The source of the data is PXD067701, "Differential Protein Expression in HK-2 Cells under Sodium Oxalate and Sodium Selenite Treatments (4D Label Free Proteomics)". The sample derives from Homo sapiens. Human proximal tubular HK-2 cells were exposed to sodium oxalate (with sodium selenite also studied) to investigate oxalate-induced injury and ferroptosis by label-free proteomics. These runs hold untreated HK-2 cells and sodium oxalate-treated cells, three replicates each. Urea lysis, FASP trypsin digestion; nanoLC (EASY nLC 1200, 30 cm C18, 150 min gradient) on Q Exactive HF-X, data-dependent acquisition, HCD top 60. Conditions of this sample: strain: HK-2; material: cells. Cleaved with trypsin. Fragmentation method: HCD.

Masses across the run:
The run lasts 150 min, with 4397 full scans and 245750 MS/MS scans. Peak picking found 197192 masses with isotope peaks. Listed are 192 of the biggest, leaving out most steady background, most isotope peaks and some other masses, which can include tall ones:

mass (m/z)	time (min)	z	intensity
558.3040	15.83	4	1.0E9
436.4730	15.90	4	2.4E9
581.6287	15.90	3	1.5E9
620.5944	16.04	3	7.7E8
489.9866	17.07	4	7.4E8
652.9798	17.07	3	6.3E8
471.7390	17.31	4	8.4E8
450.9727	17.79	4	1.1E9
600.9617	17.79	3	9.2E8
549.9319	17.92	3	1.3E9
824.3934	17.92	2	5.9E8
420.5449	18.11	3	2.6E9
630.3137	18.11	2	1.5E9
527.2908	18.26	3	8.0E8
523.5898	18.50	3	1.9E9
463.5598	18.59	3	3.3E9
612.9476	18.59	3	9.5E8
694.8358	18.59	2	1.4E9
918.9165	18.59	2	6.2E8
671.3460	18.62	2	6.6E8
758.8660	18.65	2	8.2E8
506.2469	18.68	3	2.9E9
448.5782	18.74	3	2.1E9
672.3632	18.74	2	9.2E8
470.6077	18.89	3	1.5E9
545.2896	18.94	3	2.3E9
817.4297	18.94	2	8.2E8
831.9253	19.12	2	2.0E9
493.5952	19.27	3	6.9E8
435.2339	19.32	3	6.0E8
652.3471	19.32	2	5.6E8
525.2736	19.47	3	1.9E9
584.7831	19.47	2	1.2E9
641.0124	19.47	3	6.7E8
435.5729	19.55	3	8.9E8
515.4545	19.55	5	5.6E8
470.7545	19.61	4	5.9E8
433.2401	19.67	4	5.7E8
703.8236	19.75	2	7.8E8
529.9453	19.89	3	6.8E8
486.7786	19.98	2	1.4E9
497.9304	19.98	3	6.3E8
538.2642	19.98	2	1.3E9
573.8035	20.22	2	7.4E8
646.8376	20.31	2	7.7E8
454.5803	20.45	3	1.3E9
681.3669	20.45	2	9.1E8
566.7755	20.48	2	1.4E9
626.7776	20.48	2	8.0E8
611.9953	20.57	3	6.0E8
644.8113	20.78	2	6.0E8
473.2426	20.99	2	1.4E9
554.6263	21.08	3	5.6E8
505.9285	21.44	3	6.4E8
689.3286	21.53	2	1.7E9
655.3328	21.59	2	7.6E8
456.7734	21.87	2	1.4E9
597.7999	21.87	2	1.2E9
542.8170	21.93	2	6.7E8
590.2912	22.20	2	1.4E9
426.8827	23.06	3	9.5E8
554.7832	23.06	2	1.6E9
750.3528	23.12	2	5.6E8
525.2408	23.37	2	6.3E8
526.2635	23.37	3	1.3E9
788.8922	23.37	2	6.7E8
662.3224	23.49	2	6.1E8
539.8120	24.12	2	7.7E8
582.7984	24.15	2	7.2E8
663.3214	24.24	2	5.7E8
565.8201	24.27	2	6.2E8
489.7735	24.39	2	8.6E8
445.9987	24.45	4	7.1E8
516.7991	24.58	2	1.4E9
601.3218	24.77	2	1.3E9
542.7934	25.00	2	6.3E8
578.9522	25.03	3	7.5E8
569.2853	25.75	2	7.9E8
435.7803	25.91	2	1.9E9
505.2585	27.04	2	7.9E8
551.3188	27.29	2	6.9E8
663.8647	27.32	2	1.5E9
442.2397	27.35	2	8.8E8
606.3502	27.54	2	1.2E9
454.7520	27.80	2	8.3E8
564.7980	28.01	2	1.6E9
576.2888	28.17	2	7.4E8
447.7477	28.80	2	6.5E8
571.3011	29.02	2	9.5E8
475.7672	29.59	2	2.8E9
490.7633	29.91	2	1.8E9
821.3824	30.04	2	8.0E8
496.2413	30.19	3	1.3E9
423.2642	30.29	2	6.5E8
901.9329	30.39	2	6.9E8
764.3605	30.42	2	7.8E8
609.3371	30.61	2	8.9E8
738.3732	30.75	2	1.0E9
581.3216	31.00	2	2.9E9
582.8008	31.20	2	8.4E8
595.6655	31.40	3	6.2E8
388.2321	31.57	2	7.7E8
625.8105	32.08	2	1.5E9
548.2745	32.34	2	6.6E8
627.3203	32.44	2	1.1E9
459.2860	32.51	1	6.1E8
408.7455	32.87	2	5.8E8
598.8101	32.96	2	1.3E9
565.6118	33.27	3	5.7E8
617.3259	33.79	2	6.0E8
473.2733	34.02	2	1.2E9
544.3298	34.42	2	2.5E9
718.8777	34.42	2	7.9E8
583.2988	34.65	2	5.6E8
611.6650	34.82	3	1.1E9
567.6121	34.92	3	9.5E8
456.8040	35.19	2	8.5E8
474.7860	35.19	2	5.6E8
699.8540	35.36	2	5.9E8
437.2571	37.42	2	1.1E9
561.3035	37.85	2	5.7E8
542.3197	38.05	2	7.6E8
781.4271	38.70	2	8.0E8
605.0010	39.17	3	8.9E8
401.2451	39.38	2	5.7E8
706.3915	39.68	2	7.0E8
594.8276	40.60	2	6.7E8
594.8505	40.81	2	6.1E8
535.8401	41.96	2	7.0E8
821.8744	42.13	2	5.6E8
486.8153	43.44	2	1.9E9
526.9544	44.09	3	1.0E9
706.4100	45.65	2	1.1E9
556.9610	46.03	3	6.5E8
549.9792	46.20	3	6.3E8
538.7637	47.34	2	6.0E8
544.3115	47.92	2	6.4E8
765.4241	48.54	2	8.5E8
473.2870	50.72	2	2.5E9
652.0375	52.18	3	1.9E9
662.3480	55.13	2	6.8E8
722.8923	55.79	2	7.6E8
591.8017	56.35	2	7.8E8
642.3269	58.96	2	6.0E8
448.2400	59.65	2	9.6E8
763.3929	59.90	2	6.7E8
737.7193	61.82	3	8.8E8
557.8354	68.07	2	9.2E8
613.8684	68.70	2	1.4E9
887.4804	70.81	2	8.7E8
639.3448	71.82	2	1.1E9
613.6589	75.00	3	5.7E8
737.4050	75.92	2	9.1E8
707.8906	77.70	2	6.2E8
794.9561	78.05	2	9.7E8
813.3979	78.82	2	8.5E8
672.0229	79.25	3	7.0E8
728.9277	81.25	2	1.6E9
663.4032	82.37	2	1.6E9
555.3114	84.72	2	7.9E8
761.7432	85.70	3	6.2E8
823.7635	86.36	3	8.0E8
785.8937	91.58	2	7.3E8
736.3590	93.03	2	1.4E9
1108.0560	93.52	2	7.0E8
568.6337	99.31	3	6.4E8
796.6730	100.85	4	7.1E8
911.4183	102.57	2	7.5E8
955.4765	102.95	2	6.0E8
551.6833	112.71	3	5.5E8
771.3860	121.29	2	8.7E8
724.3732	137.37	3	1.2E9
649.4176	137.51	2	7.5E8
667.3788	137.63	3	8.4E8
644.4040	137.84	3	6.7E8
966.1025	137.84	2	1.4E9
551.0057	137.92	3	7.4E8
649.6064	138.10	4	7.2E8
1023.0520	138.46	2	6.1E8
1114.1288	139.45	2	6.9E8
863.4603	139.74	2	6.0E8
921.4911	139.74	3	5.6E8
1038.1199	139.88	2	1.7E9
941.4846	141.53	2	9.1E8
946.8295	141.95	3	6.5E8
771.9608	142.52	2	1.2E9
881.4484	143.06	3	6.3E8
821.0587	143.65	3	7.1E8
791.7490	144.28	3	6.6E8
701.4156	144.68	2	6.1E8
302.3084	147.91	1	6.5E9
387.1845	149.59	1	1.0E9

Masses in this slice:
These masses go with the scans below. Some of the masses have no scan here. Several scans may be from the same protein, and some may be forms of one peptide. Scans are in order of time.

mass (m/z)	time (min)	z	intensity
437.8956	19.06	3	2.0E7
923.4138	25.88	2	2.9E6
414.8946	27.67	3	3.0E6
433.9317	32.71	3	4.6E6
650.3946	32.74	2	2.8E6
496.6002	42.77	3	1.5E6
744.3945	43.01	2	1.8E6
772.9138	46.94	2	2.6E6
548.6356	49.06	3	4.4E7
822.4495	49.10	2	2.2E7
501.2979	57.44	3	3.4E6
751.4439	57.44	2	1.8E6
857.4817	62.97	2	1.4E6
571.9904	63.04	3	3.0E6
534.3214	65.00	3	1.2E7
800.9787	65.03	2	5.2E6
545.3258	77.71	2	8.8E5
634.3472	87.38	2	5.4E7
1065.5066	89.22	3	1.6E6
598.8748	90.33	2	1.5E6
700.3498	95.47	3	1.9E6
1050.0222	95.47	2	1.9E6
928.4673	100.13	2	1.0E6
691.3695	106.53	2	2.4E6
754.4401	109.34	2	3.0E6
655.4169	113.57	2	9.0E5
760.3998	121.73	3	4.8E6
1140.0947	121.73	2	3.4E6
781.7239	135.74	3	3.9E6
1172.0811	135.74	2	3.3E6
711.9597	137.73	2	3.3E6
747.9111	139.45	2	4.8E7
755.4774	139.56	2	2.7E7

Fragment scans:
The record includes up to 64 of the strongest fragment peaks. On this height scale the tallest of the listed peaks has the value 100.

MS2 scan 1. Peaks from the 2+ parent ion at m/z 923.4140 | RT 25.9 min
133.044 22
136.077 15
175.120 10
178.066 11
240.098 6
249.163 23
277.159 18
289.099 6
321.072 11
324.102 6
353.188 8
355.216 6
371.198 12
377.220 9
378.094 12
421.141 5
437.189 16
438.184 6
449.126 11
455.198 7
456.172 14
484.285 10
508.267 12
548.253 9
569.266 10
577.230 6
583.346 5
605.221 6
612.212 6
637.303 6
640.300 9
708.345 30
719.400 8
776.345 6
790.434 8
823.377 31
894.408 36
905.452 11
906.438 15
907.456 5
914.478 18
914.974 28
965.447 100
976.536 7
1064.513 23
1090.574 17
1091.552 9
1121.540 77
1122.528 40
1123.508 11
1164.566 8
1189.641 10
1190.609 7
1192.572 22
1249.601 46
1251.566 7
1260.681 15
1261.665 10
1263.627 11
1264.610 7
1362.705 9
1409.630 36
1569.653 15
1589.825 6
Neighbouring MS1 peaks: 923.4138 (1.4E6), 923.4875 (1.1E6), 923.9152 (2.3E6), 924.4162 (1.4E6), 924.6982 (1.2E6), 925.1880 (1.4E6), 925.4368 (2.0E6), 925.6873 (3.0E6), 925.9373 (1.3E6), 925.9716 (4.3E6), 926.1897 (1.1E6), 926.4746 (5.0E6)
Fragment ions:
- 133.04: imm. C(cam)
- 136.08: imm. Y
- 175.12: y1
- 249.16: a2
- 277.16: b2
- 289.10: int. C[Carbamidomethyl]GA
- 321.07: int. C[Carbamidomethyl]C[Carbamidomethyl]
- 324.10: int. YC[Carbamidomethyl]
- 377.22: y3
- 378.09: int. C[Carbamidomethyl]C[Carbamidomethyl]G
- 437.19: b3
- 508.27: y4
- 637.30: y5
- 708.35: y6
- 823.38: y7
- 894.41: y8
- 965.45: y9
- 1064.51: y10
- 1121.54: y11
- 1192.57: y12
- 1249.60: y13
- 1409.63: y14
- 1569.65: y15
Candidates, best first:
* IYC[Carbamidomethyl]C[Carbamidomethyl]GAGVAADAEMTTR - 99%
Source protein: Proteasome subunit beta type-10 (PSMB10, P40306)
Probable second peptide in the scan: QQTDIAVNWAGGLHHAK/2 at m/z 923.48, with y3 355.22, y7 719.40, y10 1090.57, y11 1189.64, y12 1260.68

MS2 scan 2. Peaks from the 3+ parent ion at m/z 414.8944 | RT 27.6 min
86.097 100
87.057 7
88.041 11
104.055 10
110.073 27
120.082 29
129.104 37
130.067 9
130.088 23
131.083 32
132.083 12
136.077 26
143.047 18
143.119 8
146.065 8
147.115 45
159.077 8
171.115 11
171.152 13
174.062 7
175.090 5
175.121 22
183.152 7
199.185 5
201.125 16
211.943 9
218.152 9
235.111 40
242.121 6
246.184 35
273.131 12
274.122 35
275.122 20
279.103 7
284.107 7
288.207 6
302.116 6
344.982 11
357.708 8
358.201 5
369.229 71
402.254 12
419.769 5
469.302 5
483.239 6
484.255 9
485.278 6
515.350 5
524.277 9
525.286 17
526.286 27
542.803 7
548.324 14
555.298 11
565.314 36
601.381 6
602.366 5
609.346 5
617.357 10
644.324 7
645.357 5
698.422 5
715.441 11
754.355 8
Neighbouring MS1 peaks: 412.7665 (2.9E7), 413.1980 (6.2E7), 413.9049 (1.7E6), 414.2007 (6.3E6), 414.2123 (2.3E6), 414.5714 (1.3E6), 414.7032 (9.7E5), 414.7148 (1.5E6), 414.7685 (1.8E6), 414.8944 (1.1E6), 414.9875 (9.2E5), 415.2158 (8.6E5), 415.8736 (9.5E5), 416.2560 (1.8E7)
Fragment ions:
- 86.10: imm. L/I
- 88.04: imm. D
- 104.06: imm. M
- 110.07: imm. H
- 129.10: y1-H2O
- 130.09: y1-NH3
- 131.08: a2
- 147.12: y1
- 159.08: b2
- 201.13: y2-NH3
- 218.15: y2
- 419.77: y8^2+
- 485.28: y9^2+
- 515.35: y5
- 542.80: y10^2+
Candidates, best first:
* SADMSHVALLAK - 99%
Source protein: Coatomer subunit alpha (COPA, P53621)

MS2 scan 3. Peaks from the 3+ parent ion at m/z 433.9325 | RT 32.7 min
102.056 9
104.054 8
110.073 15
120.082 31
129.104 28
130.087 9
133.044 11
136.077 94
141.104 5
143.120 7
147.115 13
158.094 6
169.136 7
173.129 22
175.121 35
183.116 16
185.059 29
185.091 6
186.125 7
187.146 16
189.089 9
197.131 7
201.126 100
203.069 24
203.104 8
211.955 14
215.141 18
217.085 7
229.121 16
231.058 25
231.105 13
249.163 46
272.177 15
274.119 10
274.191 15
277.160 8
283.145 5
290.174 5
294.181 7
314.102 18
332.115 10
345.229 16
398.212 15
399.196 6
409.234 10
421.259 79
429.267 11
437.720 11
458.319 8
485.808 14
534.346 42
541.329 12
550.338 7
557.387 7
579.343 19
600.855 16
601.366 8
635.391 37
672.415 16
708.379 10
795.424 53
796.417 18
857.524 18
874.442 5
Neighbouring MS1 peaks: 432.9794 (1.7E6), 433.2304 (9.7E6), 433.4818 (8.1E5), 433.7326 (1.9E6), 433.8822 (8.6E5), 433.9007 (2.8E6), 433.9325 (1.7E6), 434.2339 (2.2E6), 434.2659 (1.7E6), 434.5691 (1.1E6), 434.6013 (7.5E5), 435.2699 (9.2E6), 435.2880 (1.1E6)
Fragment ions:
- 102.06: imm. E
- 158.09: y1-NH3
- 173.13: a2
- 175.12: y1
- 183.12: b2-H2O
- 201.13: b2
- 345.23: y3
- 429.27: y8^2+
- 458.32: y4
- 485.81: y9^2+
- 541.33: y10-H2O^2+
- 550.34: y10^2+
- 557.39: y5
- 600.86: y11^2+
- 672.42: y6
- 857.52: y8
Candidates, best first:
* VTEIGKDVIGLR - 99%
Source protein: Coatomer subunit alpha (COPA, P53621)

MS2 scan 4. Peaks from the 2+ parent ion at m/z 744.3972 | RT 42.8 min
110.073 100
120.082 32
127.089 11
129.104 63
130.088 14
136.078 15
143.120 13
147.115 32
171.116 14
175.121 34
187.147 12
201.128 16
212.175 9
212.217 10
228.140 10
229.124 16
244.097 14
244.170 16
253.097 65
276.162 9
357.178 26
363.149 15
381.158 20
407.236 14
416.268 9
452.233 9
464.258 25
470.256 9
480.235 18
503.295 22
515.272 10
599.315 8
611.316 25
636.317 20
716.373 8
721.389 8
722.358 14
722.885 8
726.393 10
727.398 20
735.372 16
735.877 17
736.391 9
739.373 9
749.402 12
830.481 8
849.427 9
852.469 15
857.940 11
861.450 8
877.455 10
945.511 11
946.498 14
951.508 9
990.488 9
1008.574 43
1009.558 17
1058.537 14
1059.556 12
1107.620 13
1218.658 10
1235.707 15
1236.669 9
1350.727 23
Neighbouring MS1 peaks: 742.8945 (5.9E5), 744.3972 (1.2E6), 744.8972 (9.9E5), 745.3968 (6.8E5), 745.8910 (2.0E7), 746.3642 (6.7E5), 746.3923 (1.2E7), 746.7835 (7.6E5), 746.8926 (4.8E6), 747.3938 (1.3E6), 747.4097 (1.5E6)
Fragment ions:
- 110.07: imm. H
- 120.08: imm. F
- 129.10: y1-H2O
- 130.09: y1-NH3
- 136.08: imm. Y
- 147.12: y1
- 244.10: int. DQ
- 253.10: b2
- 363.15: b3-H2O
- 381.16: b3
- 407.24: y3
- 452.23: a4
- 464.26: y4
- 480.24: b4
- 611.32: y5
- 636.32: b6
- 722.36: y6-NH3
- 735.37: prec-H2O^2+
- 735.88: prec-NH3^2+
- 739.37: y6
- 749.40: b7
- 852.47: y7
- 877.46: b8
- 1008.57: y9
- 1107.62: y10
- 1218.66: y11-NH3
- 1235.71: y11
- 1350.73: y12
Candidates, best first:
* HDQVGVIQFGPYK - 99%
Source protein: Coatomer subunit alpha (COPA, P53621)

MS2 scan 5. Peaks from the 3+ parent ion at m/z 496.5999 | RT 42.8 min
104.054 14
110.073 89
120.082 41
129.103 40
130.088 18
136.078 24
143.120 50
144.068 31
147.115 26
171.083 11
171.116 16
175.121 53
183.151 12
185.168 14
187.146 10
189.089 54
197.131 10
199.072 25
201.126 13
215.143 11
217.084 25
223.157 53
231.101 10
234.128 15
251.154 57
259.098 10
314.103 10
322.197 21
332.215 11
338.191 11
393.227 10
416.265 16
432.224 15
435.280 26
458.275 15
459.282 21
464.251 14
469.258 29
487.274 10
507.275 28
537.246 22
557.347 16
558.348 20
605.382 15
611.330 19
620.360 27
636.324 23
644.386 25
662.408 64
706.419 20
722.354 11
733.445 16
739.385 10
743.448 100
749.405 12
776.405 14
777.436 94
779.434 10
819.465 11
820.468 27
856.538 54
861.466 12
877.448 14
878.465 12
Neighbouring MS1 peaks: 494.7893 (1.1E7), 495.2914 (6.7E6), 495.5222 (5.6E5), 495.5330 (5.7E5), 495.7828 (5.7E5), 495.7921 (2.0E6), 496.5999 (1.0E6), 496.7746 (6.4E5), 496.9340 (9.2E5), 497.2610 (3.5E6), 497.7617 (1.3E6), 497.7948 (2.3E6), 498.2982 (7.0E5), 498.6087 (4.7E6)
The same neutral mass as scan 4, in a different charge state and at about the same time. Shared peaks include scan 4's b6, b7, b8, y1, y4, y5 and y6.
Fragment ions:
- 110.07: imm. H
- 120.08: imm. F
- 129.10: y1-H2O
- 130.09: y1-NH3
- 136.08: imm. Y
- 147.12: y1
- 464.25: y4
- 537.25: b5
- 611.33: y5
- 636.32: b6
- 722.35: y6-NH3
- 739.39: y6
- 749.41: b7
- 877.45: b8
Candidates, best first:
* HDQVGVIQFGPYK - 80%
Source protein: Coatomer subunit alpha (COPA, P53621), if the peptide is right

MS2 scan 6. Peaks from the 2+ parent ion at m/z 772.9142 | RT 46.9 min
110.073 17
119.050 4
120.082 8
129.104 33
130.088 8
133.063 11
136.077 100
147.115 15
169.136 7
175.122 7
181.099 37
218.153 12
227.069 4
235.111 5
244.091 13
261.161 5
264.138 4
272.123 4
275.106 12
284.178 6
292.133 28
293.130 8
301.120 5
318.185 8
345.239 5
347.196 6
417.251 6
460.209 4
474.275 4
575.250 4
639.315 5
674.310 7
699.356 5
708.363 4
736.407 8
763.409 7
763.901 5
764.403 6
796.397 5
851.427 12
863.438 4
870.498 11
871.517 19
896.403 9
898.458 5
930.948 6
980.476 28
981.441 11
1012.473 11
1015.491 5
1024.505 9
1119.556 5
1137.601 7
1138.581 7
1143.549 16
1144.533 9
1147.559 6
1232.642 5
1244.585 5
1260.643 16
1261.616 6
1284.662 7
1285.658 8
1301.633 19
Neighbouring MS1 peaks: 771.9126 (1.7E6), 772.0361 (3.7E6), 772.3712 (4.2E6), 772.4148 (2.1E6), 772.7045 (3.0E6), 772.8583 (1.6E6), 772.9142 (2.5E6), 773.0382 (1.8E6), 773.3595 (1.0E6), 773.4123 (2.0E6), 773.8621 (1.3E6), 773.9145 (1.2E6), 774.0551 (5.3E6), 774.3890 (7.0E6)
Fragment ions:
- 129.10: y1-H2O
- 130.09: y1-NH3
- 147.12: y1
- 261.16: y2
- 318.19: y3
- 417.25: y4
- 460.21: b4
- 674.31: b6
- 763.90: prec-H2O^2+
- 764.40: prec-NH3^2+
- 871.52: y8
- 1015.49: b9
- 1284.66: b12
- 1285.66: b12 iso1
Candidates, best first:
* KDTDDVPMILVGNK - 90%
Source protein: Ras-related protein Rap-1b (RAP1B, P61224) (or a close relative)

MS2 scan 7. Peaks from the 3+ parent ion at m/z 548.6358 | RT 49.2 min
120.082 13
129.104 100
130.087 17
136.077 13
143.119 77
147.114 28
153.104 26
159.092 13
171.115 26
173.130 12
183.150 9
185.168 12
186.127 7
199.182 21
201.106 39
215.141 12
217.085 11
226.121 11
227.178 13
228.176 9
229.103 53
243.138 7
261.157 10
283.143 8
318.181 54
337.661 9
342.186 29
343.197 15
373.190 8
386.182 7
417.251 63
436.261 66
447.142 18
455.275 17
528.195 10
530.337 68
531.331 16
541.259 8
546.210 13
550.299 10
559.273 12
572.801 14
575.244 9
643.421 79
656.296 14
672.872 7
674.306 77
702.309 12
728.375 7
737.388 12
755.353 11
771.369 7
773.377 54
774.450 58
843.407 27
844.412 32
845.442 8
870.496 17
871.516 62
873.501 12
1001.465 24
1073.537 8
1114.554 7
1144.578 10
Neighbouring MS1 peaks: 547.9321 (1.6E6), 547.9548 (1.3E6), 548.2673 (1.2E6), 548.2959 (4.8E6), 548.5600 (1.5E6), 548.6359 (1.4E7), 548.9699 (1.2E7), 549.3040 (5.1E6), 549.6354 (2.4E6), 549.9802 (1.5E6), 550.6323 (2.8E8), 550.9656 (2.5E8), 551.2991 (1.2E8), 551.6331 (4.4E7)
Relative to scan 6, this peptide measures about 99.07 Da heavier. Shared peaks include that scan's y1, y2, y3, y4 and y8. Moved by the same mass: that scan's b4 to 559.27 (b5 here), b6 to 773.38 (b7 here), b9 to 1114.55 (b10 here).
Fragment ions:
- 129.10: y1-H2O
- 130.09: y1-NH3
- 147.11: y1
- 199.18: int. IL-CO
- 201.11: int. PM-CO
- 217.09: int. DT
- 227.18: int. IL
- 228.18: b2
- 229.10: int. PM
- 261.16: y2
- 318.18: y3
- 337.66: b6^2+
- 342.19: int. PMI
- 343.20: b3
- 417.25: y4
- 436.26: y8^2+
- 447.14: int. DTDD
- 455.28: int. PMIL
- 530.34: y5
- 541.26: b5-H2O
- 559.27: b5
- 643.42: y6
- 656.30: b6-H2O
- 674.31: b6
- 755.35: b7-H2O
- 773.38: b7
- 774.45: y7
- 871.52: y8
- 1001.47: b9
- 1114.55: b10
Candidates, best first:
* VKDTDDVPMILVGNK - 99%
Source protein: Ras-related protein Rap-1b (RAP1B, P61224) (or a close relative)

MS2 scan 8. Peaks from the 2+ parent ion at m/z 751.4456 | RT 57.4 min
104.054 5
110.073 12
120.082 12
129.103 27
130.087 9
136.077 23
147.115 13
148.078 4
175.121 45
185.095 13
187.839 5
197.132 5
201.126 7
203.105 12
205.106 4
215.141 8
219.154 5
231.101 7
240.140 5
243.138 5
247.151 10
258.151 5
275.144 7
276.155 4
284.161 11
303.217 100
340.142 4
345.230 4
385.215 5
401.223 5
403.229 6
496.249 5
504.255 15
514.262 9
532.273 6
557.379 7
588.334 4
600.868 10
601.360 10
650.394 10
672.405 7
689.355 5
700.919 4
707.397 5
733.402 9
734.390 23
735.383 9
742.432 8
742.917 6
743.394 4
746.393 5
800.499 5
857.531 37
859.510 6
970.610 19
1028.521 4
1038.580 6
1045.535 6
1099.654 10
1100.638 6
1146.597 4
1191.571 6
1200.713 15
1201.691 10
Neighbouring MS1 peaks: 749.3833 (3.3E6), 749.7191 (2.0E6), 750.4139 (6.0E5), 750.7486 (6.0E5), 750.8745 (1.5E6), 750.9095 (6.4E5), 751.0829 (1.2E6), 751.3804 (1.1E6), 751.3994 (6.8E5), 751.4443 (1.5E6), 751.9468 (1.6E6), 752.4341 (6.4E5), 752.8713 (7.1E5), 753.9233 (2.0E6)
Compared with scan 3, the neutral mass is about 202.10 Da heavier. The peaks in common include scan 3's y1, y3, y5, y6, y8 and y11^2+. Shifted by that mass: that scan's b2 to 403.23 (b4 here).
Fragment ions:
- 175.12: y1
- 185.10: b2-H2O
- 203.11: b2
- 284.16: b3-H2O
- 345.23: y3
- 385.22: b4-H2O
- 403.23: b4
- 514.26: b5-H2O
- 532.27: b5
- 557.38: y5
- 600.87: y11^2+
- 650.39: y12^2+
- 672.41: y6
- 700.92: y13^2+
- 742.43: prec-H2O^2+
- 742.92: prec-NH3^2+
- 800.50: y7
- 857.53: y8
- 970.61: y9
- 1099.65: y10
- 1200.71: y11
Candidates, best first:
* TTVTEIGKDVIGLR - 99%
Source protein: Coatomer subunit alpha (COPA, P53621)

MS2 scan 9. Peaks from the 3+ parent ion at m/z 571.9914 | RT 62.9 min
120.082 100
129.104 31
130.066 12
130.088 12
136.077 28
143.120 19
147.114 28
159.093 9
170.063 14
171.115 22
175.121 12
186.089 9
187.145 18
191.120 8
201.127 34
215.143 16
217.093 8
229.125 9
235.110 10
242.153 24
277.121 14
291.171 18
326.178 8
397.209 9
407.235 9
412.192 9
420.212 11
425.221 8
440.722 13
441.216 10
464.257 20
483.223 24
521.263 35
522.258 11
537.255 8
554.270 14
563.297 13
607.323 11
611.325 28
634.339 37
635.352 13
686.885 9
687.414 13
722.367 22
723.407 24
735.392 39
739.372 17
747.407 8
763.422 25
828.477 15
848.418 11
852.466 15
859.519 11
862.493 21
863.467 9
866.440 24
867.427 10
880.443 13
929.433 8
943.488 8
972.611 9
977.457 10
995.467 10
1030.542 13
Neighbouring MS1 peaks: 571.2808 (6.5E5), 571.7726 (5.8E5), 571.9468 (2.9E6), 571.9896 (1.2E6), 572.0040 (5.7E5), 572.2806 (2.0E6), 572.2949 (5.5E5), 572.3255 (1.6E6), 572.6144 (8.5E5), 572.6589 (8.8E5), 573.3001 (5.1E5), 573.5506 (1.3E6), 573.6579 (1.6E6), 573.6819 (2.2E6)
Compared with scan 4, the neutral mass is about 226.17 Da heavier. The peaks in common include that scan's y1, y3, y4, y5, y6 and y7. Shifted by that mass: that scan's b3 to 607.32 (b5 here), b6 to 862.49 (b8 here).
Fragment ions:
- 120.08: imm. F
- 129.10: y1-H2O
- 130.09: y1-NH3
- 136.08: imm. Y
- 147.11: y1
- 407.24: y3
- 464.26: y4
- 607.32: b5
- 611.33: y5
- 722.37: y6-NH3
- 735.39: y13-H2O^2+
- 739.37: y6
- 763.42: b7
- 852.47: y7
- 862.49: b8
Candidates, best first:
* LLHDQVGVIQFGPYK - 99%
Source protein: Coatomer subunit alpha (COPA, P53621)
Probable second peptide in the scan: ESVNAAFEMTLTEGSK/3 at m/z 571.94, with y3 291.17, y4 420.21, y5 521.26, y8 866.44

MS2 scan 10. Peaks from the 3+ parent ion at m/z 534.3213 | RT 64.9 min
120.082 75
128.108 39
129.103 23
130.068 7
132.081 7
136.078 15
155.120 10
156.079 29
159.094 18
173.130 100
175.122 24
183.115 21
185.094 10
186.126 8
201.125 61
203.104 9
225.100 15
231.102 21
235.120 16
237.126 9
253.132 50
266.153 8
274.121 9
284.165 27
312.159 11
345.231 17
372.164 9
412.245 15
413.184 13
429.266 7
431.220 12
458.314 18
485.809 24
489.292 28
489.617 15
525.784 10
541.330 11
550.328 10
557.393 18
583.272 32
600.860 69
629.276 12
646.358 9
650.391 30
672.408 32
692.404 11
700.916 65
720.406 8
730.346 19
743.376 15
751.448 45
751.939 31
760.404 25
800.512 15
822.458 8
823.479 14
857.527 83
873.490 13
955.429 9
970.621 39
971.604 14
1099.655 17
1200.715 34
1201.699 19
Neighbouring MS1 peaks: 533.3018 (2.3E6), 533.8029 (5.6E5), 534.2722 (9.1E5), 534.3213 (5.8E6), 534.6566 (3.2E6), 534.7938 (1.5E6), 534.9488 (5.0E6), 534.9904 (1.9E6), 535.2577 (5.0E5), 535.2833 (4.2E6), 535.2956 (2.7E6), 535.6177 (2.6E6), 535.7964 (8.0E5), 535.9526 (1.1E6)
Compared with scan 8, this peptide measures about 99.07 Da heavier. Recurring here: scan 8's y7, y8, y9, y10, y11, y11^2+, y12^2+ and y13^2+.
Fragment ions:
- 173.13: a2
- 175.12: y1
- 183.12: b2-H2O
- 185.09: int. TT-H2O
- 186.13: int. GK
- 201.13: b2
- 203.10: int. TT
- 284.17: b3-H2O
- 345.23: y3
- 429.27: y8^2+
- 431.22: int. TVTE
- 458.31: y4
- 485.81: y9^2+
- 541.33: y10-H2O^2+
- 550.33: y10^2+
- 557.39: y5
- 600.86: y11^2+
- 650.39: y12^2+
- 672.41: y6
- 692.40: y13-NH3^2+
- 700.92: y13^2+
- 751.45: y14^2+
- 800.51: y7
- 857.53: y8
- 970.62: y9
- 1099.66: y10
- 1200.72: y11
Candidates, best first:
* VTTVTEIGKDVIGLR - 99%
Source protein: Coatomer subunit alpha (COPA, P53621)

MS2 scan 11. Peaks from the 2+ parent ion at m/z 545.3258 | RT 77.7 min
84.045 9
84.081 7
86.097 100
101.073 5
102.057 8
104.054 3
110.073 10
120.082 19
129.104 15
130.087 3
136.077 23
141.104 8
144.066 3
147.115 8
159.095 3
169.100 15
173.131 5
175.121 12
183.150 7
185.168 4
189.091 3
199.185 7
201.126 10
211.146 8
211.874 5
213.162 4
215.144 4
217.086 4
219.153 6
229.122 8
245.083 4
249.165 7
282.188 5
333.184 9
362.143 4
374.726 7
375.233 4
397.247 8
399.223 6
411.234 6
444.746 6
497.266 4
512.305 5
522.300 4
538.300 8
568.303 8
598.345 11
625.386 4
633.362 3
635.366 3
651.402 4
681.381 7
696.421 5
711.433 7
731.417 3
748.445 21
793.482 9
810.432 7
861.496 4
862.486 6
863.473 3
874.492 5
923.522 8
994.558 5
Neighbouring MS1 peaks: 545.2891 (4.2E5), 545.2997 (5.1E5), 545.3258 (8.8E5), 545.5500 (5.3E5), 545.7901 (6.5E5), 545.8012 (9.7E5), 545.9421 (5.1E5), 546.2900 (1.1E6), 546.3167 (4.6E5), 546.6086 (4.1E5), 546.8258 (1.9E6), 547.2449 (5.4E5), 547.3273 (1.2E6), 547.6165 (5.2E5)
Fragment ions:
- 86.10: imm. L/I
- 136.08: imm. Y
- 175.12: y1
- 201.13: a2
- 229.12: b2
- 374.73: y6^2+
- 375.23: y3
- 538.30: y4
- 651.40: y5
- 731.42: y6-NH3
- 748.45: y6
Candidates, best first:
* LDLPIYVTR - 65%
Source protein: Coatomer subunit alpha (COPA, P53621), if the peptide is right

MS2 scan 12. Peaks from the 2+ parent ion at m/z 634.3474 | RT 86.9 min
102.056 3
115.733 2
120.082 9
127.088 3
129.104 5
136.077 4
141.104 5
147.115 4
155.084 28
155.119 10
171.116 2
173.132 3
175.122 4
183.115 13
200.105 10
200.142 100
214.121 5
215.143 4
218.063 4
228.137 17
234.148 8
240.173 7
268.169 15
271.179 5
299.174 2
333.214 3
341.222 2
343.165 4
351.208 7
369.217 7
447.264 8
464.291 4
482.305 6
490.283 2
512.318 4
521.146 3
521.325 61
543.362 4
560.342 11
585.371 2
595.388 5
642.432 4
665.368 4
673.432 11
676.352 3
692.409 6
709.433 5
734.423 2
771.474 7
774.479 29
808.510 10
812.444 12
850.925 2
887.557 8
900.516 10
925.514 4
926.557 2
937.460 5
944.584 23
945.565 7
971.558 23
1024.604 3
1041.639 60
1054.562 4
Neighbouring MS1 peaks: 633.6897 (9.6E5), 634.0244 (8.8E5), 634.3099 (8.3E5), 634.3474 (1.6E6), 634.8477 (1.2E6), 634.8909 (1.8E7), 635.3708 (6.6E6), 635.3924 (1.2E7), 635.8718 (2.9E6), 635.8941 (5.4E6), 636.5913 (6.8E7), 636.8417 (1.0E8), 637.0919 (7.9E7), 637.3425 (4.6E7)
Fragment ions:
- 102.06: imm. E
- 120.08: imm. F
- 136.08: imm. Y
- 175.12: y1
- 214.12: b2
- 343.17: b3
- 665.37: y5
- 812.44: y6
- 925.51: y7
- 1054.56: y8
Candidates, best first:
* VNEIFYDLVR - 60%
Source protein: Ras-related protein Rap-1b (RAP1B, P61224) (or a close relative), if the peptide is right

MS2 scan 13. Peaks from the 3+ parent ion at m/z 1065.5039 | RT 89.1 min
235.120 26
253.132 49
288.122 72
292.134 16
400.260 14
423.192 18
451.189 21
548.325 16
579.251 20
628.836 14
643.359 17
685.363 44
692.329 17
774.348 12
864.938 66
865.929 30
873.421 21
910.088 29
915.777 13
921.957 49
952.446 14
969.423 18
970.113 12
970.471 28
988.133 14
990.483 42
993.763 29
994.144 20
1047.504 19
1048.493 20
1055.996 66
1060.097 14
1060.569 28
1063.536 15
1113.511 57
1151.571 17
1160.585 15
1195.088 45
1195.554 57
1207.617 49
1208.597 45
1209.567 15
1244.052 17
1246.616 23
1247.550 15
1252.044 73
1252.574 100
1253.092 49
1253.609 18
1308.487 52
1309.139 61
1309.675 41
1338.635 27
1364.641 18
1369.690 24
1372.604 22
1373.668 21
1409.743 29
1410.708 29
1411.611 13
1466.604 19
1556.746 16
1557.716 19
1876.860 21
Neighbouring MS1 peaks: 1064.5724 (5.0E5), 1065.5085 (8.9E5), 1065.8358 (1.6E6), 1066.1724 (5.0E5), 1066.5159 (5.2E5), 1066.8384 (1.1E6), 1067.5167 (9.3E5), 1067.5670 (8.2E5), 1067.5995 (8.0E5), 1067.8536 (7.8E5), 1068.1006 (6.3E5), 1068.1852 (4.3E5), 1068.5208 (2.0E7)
Fragment ions:
- 288.12: b3
- 423.19: a4
- 451.19: b4
- 548.33: y4
- 579.25: b5
- 685.36: y11^2+
- 692.33: b6
- 864.94: y14^2+
- 921.96: y15^2+
- 969.42: b8
- 990.48: y16^2+
- 1047.50: y17-NH3^2+
- 1056.00: y17^2+
- 1113.51: y18^2+
- 1252.04: y20^2+
- 1369.69: y11
- 1372.60: b23^2+
- 1466.60: b12
Candidates, best first:
* TDAYQLNYDMHNPFDIC[Carbamidomethyl]AASYRPIYR - 90%
Source protein: Coatomer subunit alpha (COPA, P53621)

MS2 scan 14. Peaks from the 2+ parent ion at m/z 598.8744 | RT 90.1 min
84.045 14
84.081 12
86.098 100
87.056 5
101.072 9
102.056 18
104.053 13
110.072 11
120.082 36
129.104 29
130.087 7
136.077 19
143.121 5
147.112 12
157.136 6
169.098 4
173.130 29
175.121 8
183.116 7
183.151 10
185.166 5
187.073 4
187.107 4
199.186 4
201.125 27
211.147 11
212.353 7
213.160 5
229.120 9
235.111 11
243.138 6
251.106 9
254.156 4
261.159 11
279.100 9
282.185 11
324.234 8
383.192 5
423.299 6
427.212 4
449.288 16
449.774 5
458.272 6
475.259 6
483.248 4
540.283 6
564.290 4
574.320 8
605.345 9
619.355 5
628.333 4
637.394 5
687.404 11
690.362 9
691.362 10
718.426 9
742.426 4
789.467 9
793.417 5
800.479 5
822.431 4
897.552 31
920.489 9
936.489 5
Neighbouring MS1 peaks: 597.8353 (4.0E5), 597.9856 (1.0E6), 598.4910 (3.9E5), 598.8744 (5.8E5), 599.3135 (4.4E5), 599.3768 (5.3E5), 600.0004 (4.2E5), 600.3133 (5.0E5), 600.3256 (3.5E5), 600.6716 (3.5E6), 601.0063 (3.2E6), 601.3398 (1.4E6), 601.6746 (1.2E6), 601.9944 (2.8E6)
Fragment ions:
- 84.08: imm. K-NH3
- 86.10: imm. L/I
- 87.06: imm. N
- 129.10: y1-H2O
- 130.09: y1-NH3
- 147.11: y1
- 173.13: a2
- 183.12: b2-H2O
- 201.13: b2
- 261.16: y2
- 282.19: b3-H2O
- 423.30: int. VPLL
- 475.26: y4
- 574.32: y5
- 637.39: int. PLLVVD
- 687.40: y6
- 800.48: y7
- 897.55: y8
Candidates, best first:
* LSVPLLVVDNK - 99%
Source protein: Coatomer subunit alpha (COPA, P53621)

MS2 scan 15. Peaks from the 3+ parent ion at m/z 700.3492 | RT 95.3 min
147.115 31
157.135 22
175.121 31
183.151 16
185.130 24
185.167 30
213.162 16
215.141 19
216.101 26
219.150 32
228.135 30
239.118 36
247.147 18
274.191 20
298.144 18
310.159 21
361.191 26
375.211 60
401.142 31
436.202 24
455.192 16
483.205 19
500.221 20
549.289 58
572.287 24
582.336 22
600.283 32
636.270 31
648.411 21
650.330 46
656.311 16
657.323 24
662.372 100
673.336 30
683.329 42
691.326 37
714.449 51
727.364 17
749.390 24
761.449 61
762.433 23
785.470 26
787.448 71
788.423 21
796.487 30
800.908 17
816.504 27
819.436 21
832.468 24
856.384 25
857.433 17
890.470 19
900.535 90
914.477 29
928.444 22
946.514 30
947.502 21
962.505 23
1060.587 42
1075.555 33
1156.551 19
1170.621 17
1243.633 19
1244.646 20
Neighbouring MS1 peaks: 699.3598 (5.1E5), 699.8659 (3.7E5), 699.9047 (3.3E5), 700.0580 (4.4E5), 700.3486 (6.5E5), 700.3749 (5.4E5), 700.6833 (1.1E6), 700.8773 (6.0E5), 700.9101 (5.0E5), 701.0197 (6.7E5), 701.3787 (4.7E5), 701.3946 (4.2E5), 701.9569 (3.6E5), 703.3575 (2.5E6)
Fragment ions:
- 175.12: y1
- 219.15: a2
- 247.15: b2
- 298.14: int. PAE
- 361.19: b3
- 436.20: y3
- 549.29: y4
- 662.37: y5
- 761.45: y6
- 832.47: y7
- 856.38: b7
- 946.51: y8
- 1075.56: y9
Candidates, best first:
* VFNMSYNPAENAVLLC[Carbamidomethyl]TR - 99%
Source protein: Coatomer subunit alpha (COPA, P53621)

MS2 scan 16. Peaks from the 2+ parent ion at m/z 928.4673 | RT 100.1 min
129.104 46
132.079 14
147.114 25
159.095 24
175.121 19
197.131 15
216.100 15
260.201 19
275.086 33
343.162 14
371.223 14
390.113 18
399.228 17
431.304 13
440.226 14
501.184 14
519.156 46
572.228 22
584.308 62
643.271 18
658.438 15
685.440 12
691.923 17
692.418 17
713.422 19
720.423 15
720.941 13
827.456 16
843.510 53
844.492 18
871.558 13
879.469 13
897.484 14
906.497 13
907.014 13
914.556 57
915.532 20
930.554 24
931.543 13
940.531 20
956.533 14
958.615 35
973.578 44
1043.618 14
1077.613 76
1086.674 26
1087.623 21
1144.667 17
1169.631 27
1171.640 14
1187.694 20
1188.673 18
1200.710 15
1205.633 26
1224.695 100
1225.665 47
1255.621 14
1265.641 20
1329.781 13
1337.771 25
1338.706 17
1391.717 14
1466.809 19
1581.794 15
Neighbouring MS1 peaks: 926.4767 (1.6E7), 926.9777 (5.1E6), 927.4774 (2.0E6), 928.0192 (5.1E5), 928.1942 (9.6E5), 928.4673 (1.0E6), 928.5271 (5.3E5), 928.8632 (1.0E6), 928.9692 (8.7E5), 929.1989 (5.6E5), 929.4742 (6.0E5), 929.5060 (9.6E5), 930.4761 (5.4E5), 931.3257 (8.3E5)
Fragment ions:
- 175.12: y1
- 216.10: int. GTG
- 275.09: b2
- 390.11: b3
- 519.16: b4
- 685.44: y6
- 843.51: y8
- 914.56: y9
- 1077.61: y10
- 1224.70: y11
- 1337.77: y12
- 1466.81: y13
Candidates, best first:
* NC[Carbamidomethyl]DEIFYAGTGNLLLR - 99%
Source protein: Coatomer subunit alpha (COPA, P53621)

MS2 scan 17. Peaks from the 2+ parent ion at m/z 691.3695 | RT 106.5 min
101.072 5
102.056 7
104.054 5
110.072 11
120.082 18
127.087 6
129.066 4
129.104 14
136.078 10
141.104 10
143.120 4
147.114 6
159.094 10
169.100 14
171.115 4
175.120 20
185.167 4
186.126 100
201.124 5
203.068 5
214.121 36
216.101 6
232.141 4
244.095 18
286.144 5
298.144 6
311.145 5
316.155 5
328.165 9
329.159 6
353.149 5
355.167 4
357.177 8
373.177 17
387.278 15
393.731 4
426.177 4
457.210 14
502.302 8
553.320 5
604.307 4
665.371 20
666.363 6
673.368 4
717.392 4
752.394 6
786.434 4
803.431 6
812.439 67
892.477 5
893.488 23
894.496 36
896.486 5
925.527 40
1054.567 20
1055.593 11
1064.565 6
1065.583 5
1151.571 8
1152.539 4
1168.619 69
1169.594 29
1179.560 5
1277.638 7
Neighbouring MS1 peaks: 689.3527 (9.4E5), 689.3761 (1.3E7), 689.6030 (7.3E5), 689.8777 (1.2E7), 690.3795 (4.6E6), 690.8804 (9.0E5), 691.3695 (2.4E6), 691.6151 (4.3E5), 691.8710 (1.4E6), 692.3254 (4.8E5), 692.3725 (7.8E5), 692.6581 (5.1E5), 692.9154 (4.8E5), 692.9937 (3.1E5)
Fragment ions:
- 102.06: imm. E
- 120.08: imm. F
- 136.08: imm. Y
- 175.12: y1
- 186.13: a2
- 214.12: b2
- 216.10: int. NE-CO
- 244.10: int. NE
- 311.15: b3-NH3
- 328.17: b3
- 387.28: y3
- 457.21: b4
- 502.30: y4
- 665.37: y5
- 812.44: y6
- 925.53: y7
- 1054.57: y8
- 1151.57: y9-NH3
- 1168.62: y9
Candidates, best first:
* NVNEIFYDLVR - 99%
Source protein: Ras-related protein Rap-1b (RAP1B, P61224) (or a close relative)

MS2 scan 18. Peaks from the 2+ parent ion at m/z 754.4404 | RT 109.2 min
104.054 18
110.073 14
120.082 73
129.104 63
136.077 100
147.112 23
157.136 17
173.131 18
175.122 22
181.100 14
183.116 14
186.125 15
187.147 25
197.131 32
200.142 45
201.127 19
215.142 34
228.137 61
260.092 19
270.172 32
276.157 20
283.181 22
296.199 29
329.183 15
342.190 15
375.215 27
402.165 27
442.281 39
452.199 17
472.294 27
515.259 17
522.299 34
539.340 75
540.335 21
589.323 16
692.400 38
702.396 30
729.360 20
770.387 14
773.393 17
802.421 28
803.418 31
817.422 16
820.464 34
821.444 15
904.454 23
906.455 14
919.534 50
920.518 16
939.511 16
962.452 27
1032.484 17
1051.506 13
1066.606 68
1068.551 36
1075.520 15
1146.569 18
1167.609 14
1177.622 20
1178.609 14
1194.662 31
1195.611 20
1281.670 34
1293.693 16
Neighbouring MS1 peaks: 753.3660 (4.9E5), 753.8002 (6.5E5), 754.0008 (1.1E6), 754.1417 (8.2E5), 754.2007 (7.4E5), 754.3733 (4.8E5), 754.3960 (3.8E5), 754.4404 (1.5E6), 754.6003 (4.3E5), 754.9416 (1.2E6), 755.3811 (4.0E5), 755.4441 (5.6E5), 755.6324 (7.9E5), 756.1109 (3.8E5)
Fragment ions:
- 120.08: imm. F
- 129.10: y1-H2O
- 147.11: y1
- 187.15: a2
- 197.13: b2-H2O
- 215.14: b2
- 276.16: y2
- 296.20: b3-H2O
- 329.18: int. TVQ
- 522.30: y4
- 589.32: y10-NH3^2+
- 692.40: y6
- 803.42: y7-NH3
- 820.46: y7
- 919.53: y8
- 1066.61: y9
- 1177.62: y10-NH3
- 1194.66: y10
Candidates, best first:
* LTVQFVQGIFVEK - 99%
Source protein: Ras-related protein Rap-1b (RAP1B, P61224) (or a close relative)

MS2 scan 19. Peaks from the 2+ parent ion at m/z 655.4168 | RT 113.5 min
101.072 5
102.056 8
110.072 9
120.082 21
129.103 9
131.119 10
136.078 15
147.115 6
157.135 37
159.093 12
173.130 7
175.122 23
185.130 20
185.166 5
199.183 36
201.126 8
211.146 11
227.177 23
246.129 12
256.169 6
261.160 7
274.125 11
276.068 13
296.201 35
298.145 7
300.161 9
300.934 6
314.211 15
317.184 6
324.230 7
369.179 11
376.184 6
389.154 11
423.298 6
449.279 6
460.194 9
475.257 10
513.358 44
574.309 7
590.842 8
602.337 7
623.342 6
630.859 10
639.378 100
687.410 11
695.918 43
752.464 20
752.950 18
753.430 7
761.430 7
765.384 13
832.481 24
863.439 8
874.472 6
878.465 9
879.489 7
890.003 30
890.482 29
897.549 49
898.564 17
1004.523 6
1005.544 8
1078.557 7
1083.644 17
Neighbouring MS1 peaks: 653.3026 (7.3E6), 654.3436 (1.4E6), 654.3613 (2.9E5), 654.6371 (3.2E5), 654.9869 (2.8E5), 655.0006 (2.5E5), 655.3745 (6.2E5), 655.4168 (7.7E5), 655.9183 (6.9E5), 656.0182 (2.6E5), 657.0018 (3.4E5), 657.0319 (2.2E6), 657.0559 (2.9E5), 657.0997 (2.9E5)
Against scan 14, the neutral mass is about 113.08 Da heavier. Shared peaks include scan 14's y1, y2, y4, y6 and y8. Shifted by that mass: scan 14's b2 to 314.21 (b3 here).
Fragment ions:
- 129.10: y1-H2O
- 147.12: y1
- 199.18: a2
- 227.18: b2
- 261.16: y2
- 296.20: b3-H2O
- 314.21: b3
- 324.23: int. PLL
- 376.18: y3
- 423.30: int. VPLL
- 449.28: y8^2+
- 475.26: y4
- 687.41: y6
- 897.55: y8
- 1083.64: y10
Candidates, best first:
* LLSVPLLVVDNK - 99%
Source protein: Coatomer subunit alpha (COPA, P53621)

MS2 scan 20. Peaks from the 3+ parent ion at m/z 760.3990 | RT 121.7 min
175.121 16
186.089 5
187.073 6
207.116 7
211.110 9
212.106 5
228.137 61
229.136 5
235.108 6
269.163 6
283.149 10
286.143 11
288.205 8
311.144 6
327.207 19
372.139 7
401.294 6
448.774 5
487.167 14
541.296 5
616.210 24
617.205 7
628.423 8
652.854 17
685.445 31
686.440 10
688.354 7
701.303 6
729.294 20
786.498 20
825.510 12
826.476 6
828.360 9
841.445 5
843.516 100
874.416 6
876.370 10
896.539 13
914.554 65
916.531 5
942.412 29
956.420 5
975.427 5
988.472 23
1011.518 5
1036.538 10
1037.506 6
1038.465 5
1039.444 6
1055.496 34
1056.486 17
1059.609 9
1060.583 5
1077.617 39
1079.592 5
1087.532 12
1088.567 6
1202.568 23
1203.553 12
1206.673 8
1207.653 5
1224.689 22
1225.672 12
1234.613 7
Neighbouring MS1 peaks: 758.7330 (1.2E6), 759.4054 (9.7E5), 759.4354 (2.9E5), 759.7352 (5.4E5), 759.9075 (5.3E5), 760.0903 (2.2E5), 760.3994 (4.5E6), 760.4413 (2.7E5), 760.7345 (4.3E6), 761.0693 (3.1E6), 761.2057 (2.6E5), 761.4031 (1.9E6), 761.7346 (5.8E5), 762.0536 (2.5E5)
Against scan 16, the neutral mass is about 423.26 Da heavier. The peaks in common include that scan's y1, y6, y8, y9, y10 and y11. Moved by the same mass: scan 16's b4 to 942.41 (b8 here).
Fragment ions:
- 175.12: y1
- 211.11: b2-NH3
- 212.11: int. PN
- 228.14: b2
- 283.15: int. FY-CO
- 288.21: y2
- 311.14: int. FY
- 327.21: b3
- 372.14: int. PNC[Carbamidomethyl]
- 401.29: y3
- 448.77: y9-H2O^2+
- 487.17: int. PNC[Carbamidomethyl]D
- 616.21: int. PNC[Carbamidomethyl]DE
- 628.42: y5
- 685.45: y6
- 729.29: int. PNC[Carbamidomethyl]DEI
- 786.50: y7
- 825.51: y8-H2O
- 843.52: y8
- 896.54: y9-H2O
- 914.55: y9
- 942.41: b8
- 1038.47: b9-NH3
- 1055.50: b9
- 1059.61: y10-H2O
- 1077.62: y10
- 1202.57: b10
- 1206.67: y11-H2O
- 1207.65: y11-NH3
- 1224.69: y11
Candidates, best first:
* VQVPNC[Carbamidomethyl]DEIFYAGTGNLLLR - 99%
Source protein: Coatomer subunit alpha (COPA, P53621)

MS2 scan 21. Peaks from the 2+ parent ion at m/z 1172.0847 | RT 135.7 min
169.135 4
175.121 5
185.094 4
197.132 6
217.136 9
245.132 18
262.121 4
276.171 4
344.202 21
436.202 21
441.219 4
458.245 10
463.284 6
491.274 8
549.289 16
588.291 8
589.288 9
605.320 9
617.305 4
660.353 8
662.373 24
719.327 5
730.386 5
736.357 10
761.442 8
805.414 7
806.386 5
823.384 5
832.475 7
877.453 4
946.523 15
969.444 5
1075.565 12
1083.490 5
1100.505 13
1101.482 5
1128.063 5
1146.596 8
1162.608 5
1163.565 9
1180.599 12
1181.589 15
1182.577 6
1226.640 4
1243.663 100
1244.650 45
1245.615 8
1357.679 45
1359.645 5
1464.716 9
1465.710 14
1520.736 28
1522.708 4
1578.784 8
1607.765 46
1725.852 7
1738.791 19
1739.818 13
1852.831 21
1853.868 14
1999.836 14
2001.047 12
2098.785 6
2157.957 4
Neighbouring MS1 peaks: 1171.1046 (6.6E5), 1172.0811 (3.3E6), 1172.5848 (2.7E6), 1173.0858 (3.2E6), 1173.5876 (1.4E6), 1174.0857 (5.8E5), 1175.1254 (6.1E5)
Relative to scan 15, this peptide measures about 244.13 Da heavier. The peaks in common include scan 15's y1, y3, y4, y5, y6, y7, y8 and y9. Shifted by that mass: scan 15's b2 to 491.27 (b4 here), b3 to 605.32 (b5 here), b7 to 1100.51 (b9 here).
Fragment ions:
- 169.14: int. PV-CO
- 175.12: y1
- 197.13: int. PV
- 217.14: a2
- 245.13: b2
- 262.12: int. FN
- 276.17: y2
- 344.20: b3
- 436.20: y3
- 458.25: int. PVFN
- 491.27: b4
- 549.29: y4
- 588.29: b5-NH3
- 589.29: int. PVFNM
- 605.32: b5
- 662.37: y5
- 719.33: b6-NH3
- 736.36: b6
- 761.44: y6
- 823.38: b7
- 832.48: y7
- 946.52: y8
- 969.44: b8-NH3
- 1075.57: y9
- 1083.49: b9-NH3
- 1100.51: b9
- 1146.60: y10
- 1163.57: prec-NH3^2+
- 1226.64: y11-NH3
- 1243.66: y11
- 1357.68: y12
- 1520.74: y13
- 1607.77: y14
- 1738.79: y15
- 1852.83: y16
Candidates, best first:
* FPVFNMSYNPAENAVLLC[Carbamidomethyl]TR - 99%
Source protein: Coatomer subunit alpha (COPA, P53621)

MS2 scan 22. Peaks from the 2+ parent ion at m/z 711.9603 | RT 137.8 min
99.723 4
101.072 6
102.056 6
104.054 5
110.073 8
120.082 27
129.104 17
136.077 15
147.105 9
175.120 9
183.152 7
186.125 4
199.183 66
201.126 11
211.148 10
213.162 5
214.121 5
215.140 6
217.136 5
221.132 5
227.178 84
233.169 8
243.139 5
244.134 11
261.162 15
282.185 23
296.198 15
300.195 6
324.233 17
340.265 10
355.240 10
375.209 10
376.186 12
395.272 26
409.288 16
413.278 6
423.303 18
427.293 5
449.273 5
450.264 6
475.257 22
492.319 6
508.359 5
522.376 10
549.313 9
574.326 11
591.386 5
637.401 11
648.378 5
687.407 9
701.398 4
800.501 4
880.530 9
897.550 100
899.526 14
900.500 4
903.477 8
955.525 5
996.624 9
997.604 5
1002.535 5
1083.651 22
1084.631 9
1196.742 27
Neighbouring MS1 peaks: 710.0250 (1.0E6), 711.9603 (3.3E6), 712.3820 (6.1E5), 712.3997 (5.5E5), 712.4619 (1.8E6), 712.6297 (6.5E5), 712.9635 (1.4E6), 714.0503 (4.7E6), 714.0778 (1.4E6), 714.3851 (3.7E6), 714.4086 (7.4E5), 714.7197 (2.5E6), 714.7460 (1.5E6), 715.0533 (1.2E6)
Relative to scan 19, this peptide measures about 113.09 Da heavier. The peaks in common include that scan's b2, y2, y3, y4, y6, y8, y8^2+ and y10. Shifted by that mass: that scan's b3 to 427.29 (b4 here).
Fragment ions:
- 129.10: y1-H2O
- 183.15: int. PL-CO
- 199.18: a2
- 201.13: int. LS
- 211.15: int. PL
- 213.16: int. LV
- 227.18: b2
- 244.13: y2-NH3
- 261.16: y2
- 282.19: int. LSV-H2O
- 300.20: int. LSV
- 324.23: int. PLL
- 340.27: b3
- 376.19: y3
- 409.29: b4-H2O
- 413.28: int. LLSV
- 423.30: int. VPLL
- 427.29: b4
- 449.27: y8^2+
- 475.26: y4
- 508.36: b5-H2O
- 574.33: y5
- 637.40: int. PLLVVD
- 687.41: y6
- 800.50: y7
- 880.53: y8-NH3
- 897.55: y8
- 996.62: y9
- 1083.65: y10
- 1196.74: y11
Candidates, best first:
* ILLSVPLLVVDNK - 99%
Source protein: Coatomer subunit alpha (COPA, P53621)

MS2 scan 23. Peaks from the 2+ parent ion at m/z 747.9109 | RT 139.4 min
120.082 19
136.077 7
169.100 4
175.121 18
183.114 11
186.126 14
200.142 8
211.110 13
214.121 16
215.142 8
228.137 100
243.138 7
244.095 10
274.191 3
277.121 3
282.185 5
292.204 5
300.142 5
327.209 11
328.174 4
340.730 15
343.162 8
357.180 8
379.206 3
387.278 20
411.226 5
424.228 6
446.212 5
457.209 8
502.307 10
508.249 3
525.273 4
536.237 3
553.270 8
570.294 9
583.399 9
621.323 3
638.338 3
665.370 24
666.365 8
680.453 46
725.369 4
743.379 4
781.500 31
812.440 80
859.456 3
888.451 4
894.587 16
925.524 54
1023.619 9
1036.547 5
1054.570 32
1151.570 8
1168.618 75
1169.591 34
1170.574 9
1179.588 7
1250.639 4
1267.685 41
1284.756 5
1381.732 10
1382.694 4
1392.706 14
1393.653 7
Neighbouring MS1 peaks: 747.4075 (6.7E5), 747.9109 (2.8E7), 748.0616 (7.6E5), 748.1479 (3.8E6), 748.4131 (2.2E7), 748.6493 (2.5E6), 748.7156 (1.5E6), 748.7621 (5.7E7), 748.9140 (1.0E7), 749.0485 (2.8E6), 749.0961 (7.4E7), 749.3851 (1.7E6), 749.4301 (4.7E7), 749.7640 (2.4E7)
Compared with scan 17, this peptide measures about 113.08 Da heavier. The peaks in common include that scan's y1, y3, y4, y5, y6, y7, y8 and y9. Moved by the same mass: that scan's b2 to 327.21 (b3 here), b4 to 570.29 (b5 here).
Fragment ions:
- 120.08: imm. F
- 136.08: imm. Y
- 175.12: y1
- 186.13: int. NV-CO
- 200.14: a2
- 211.11: b2-NH3
- 214.12: int. NV
- 215.14: int. EI-CO
- 228.14: b2
- 243.14: int. EI
- 244.10: int. NE
- 274.19: y2
- 327.21: b3
- 357.18: int. NEI
- 387.28: y3
- 424.23: b4-NH3
- 457.21: int. NVNE
- 502.31: y4
- 553.27: b5-NH3
- 570.29: b5
- 665.37: y5
- 812.44: y6
- 925.52: y7
- 1054.57: y8
- 1168.62: y9
- 1267.69: y10
- 1381.73: y11
Candidates, best first:
* INVNEIFYDLVR - 99%
Source protein: Ras-related protein Rap-1b (RAP1B, P61224) (or a close relative)

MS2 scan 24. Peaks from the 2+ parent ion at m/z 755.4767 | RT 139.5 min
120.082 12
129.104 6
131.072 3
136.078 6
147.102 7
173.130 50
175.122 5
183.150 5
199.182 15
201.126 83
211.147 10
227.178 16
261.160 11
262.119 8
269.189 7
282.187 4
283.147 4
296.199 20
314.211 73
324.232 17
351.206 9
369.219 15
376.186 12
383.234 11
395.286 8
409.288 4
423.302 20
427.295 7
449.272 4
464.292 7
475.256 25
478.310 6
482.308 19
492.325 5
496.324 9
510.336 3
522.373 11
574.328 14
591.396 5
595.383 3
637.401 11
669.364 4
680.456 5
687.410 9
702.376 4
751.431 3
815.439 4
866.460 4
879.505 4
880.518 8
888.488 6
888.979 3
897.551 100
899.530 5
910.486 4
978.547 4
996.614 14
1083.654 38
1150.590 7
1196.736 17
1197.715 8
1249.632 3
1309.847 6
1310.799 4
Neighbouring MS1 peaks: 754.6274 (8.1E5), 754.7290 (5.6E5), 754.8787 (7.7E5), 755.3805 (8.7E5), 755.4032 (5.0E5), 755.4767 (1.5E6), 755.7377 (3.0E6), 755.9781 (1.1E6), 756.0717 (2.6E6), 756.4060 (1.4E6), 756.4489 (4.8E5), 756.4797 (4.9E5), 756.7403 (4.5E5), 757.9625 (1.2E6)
Compared with scan 22, the neutral mass is about 87.03 Da heavier. The peaks in common include that scan's y4, y5, y6, y8, y8^2+, y9, y10 and y11. Moved by the same mass: that scan's b2 to 314.21 (b3 here), b3 to 427.30 (b4 here).
Fragment ions:
- 129.10: y1-H2O
- 173.13: a2
- 183.15: int. PL-CO
- 199.18: int. IL-CO
- 201.13: b2
- 211.15: int. PL
- 227.18: int. IL
- 261.16: y2
- 296.20: b3-H2O
- 314.21: b3
- 324.23: int. PLL
- 376.19: y3
- 409.29: b4-H2O
- 423.30: int. VPLL
- 427.30: b4
- 449.27: y8^2+
- 475.26: y4
- 496.32: b5-H2O
- 522.37: int. PLLVV
- 574.33: y5
- 595.38: b6-H2O
- 637.40: int. PLLVVD
- 687.41: y6
- 880.52: y8-NH3
- 897.55: y8
- 996.61: y9
- 1083.65: y10
- 1196.74: y11
Candidates, best first:
* SILLSVPLLVVDNK - 99%
Source protein: Coatomer subunit alpha (COPA, P53621)

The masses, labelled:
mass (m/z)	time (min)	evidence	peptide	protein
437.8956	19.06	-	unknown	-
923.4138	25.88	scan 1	IYC[Carbamidomethyl]C[Carbamidomethyl]GAGVAADAEMTTR	PSMB10
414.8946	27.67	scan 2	SADMSHVALLAK	COPA
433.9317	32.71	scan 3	VTEIGKDVIGLR	COPA
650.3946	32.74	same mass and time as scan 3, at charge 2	VTEIGKDVIGLR	COPA
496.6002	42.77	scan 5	HDQVGVIQFGPYK (uncertain)	COPA, if the peptide is right
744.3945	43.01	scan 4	HDQVGVIQFGPYK	COPA
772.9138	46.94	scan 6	KDTDDVPMILVGNK	RAP1B (or a close relative)
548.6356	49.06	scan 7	VKDTDDVPMILVGNK	RAP1B (or a close relative)
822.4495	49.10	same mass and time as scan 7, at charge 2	VKDTDDVPMILVGNK	RAP1B (or a close relative)
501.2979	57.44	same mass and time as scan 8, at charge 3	TTVTEIGKDVIGLR	COPA
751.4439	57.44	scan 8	TTVTEIGKDVIGLR	COPA
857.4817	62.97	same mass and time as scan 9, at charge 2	LLHDQVGVIQFGPYK	COPA
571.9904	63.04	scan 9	LLHDQVGVIQFGPYK	COPA
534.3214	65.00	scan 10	VTTVTEIGKDVIGLR	COPA
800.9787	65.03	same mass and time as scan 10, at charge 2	VTTVTEIGKDVIGLR	COPA
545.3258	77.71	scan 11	LDLPIYVTR (uncertain)	COPA, if the peptide is right
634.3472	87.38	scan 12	VNEIFYDLVR (uncertain)	RAP1B (or a close relative), if the peptide is right
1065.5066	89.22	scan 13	TDAYQLNYDMHNPFDIC[Carbamidomethyl]AASYRPIYR	COPA
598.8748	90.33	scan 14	LSVPLLVVDNK	COPA
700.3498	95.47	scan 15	VFNMSYNPAENAVLLC[Carbamidomethyl]TR	COPA
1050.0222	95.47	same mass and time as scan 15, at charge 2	VFNMSYNPAENAVLLC[Carbamidomethyl]TR	COPA
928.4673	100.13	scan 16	NC[Carbamidomethyl]DEIFYAGTGNLLLR	COPA
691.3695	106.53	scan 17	NVNEIFYDLVR	RAP1B (or a close relative)
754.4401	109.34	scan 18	LTVQFVQGIFVEK	RAP1B (or a close relative)
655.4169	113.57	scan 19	LLSVPLLVVDNK	COPA
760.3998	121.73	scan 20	VQVPNC[Carbamidomethyl]DEIFYAGTGNLLLR	COPA
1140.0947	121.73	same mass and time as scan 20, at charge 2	VQVPNC[Carbamidomethyl]DEIFYAGTGNLLLR	COPA
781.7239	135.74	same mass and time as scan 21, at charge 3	FPVFNMSYNPAENAVLLC[Carbamidomethyl]TR	COPA
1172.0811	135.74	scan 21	FPVFNMSYNPAENAVLLC[Carbamidomethyl]TR	COPA
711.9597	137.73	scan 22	ILLSVPLLVVDNK	COPA
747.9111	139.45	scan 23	INVNEIFYDLVR	RAP1B (or a close relative)
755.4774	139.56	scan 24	SILLSVPLLVVDNK	COPA

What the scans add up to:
- Scans 2, 3, 4, 8, 9, 10, 13, 14, 15, 16, 19, 20, 21, 22 and 24: 15 peptides of Coatomer subunit alpha (COPA, P53621). These scans cover residues 363-382, 448-467, 497-508, 942-956, 1031-1044, 1153-1178 and 1203-1217 of its 1224 residues. Scans 5 and 11 may belong here too.
- Scans 6, 7, 17, 18 and 23: 5 peptides of Ras-related protein Rap-1b (RAP1B, P61224). These scans cover residues 19-31, 103-117 and 152-163 of its 184 residues. Each could also come from a close relative. Scan 12 may belong here too.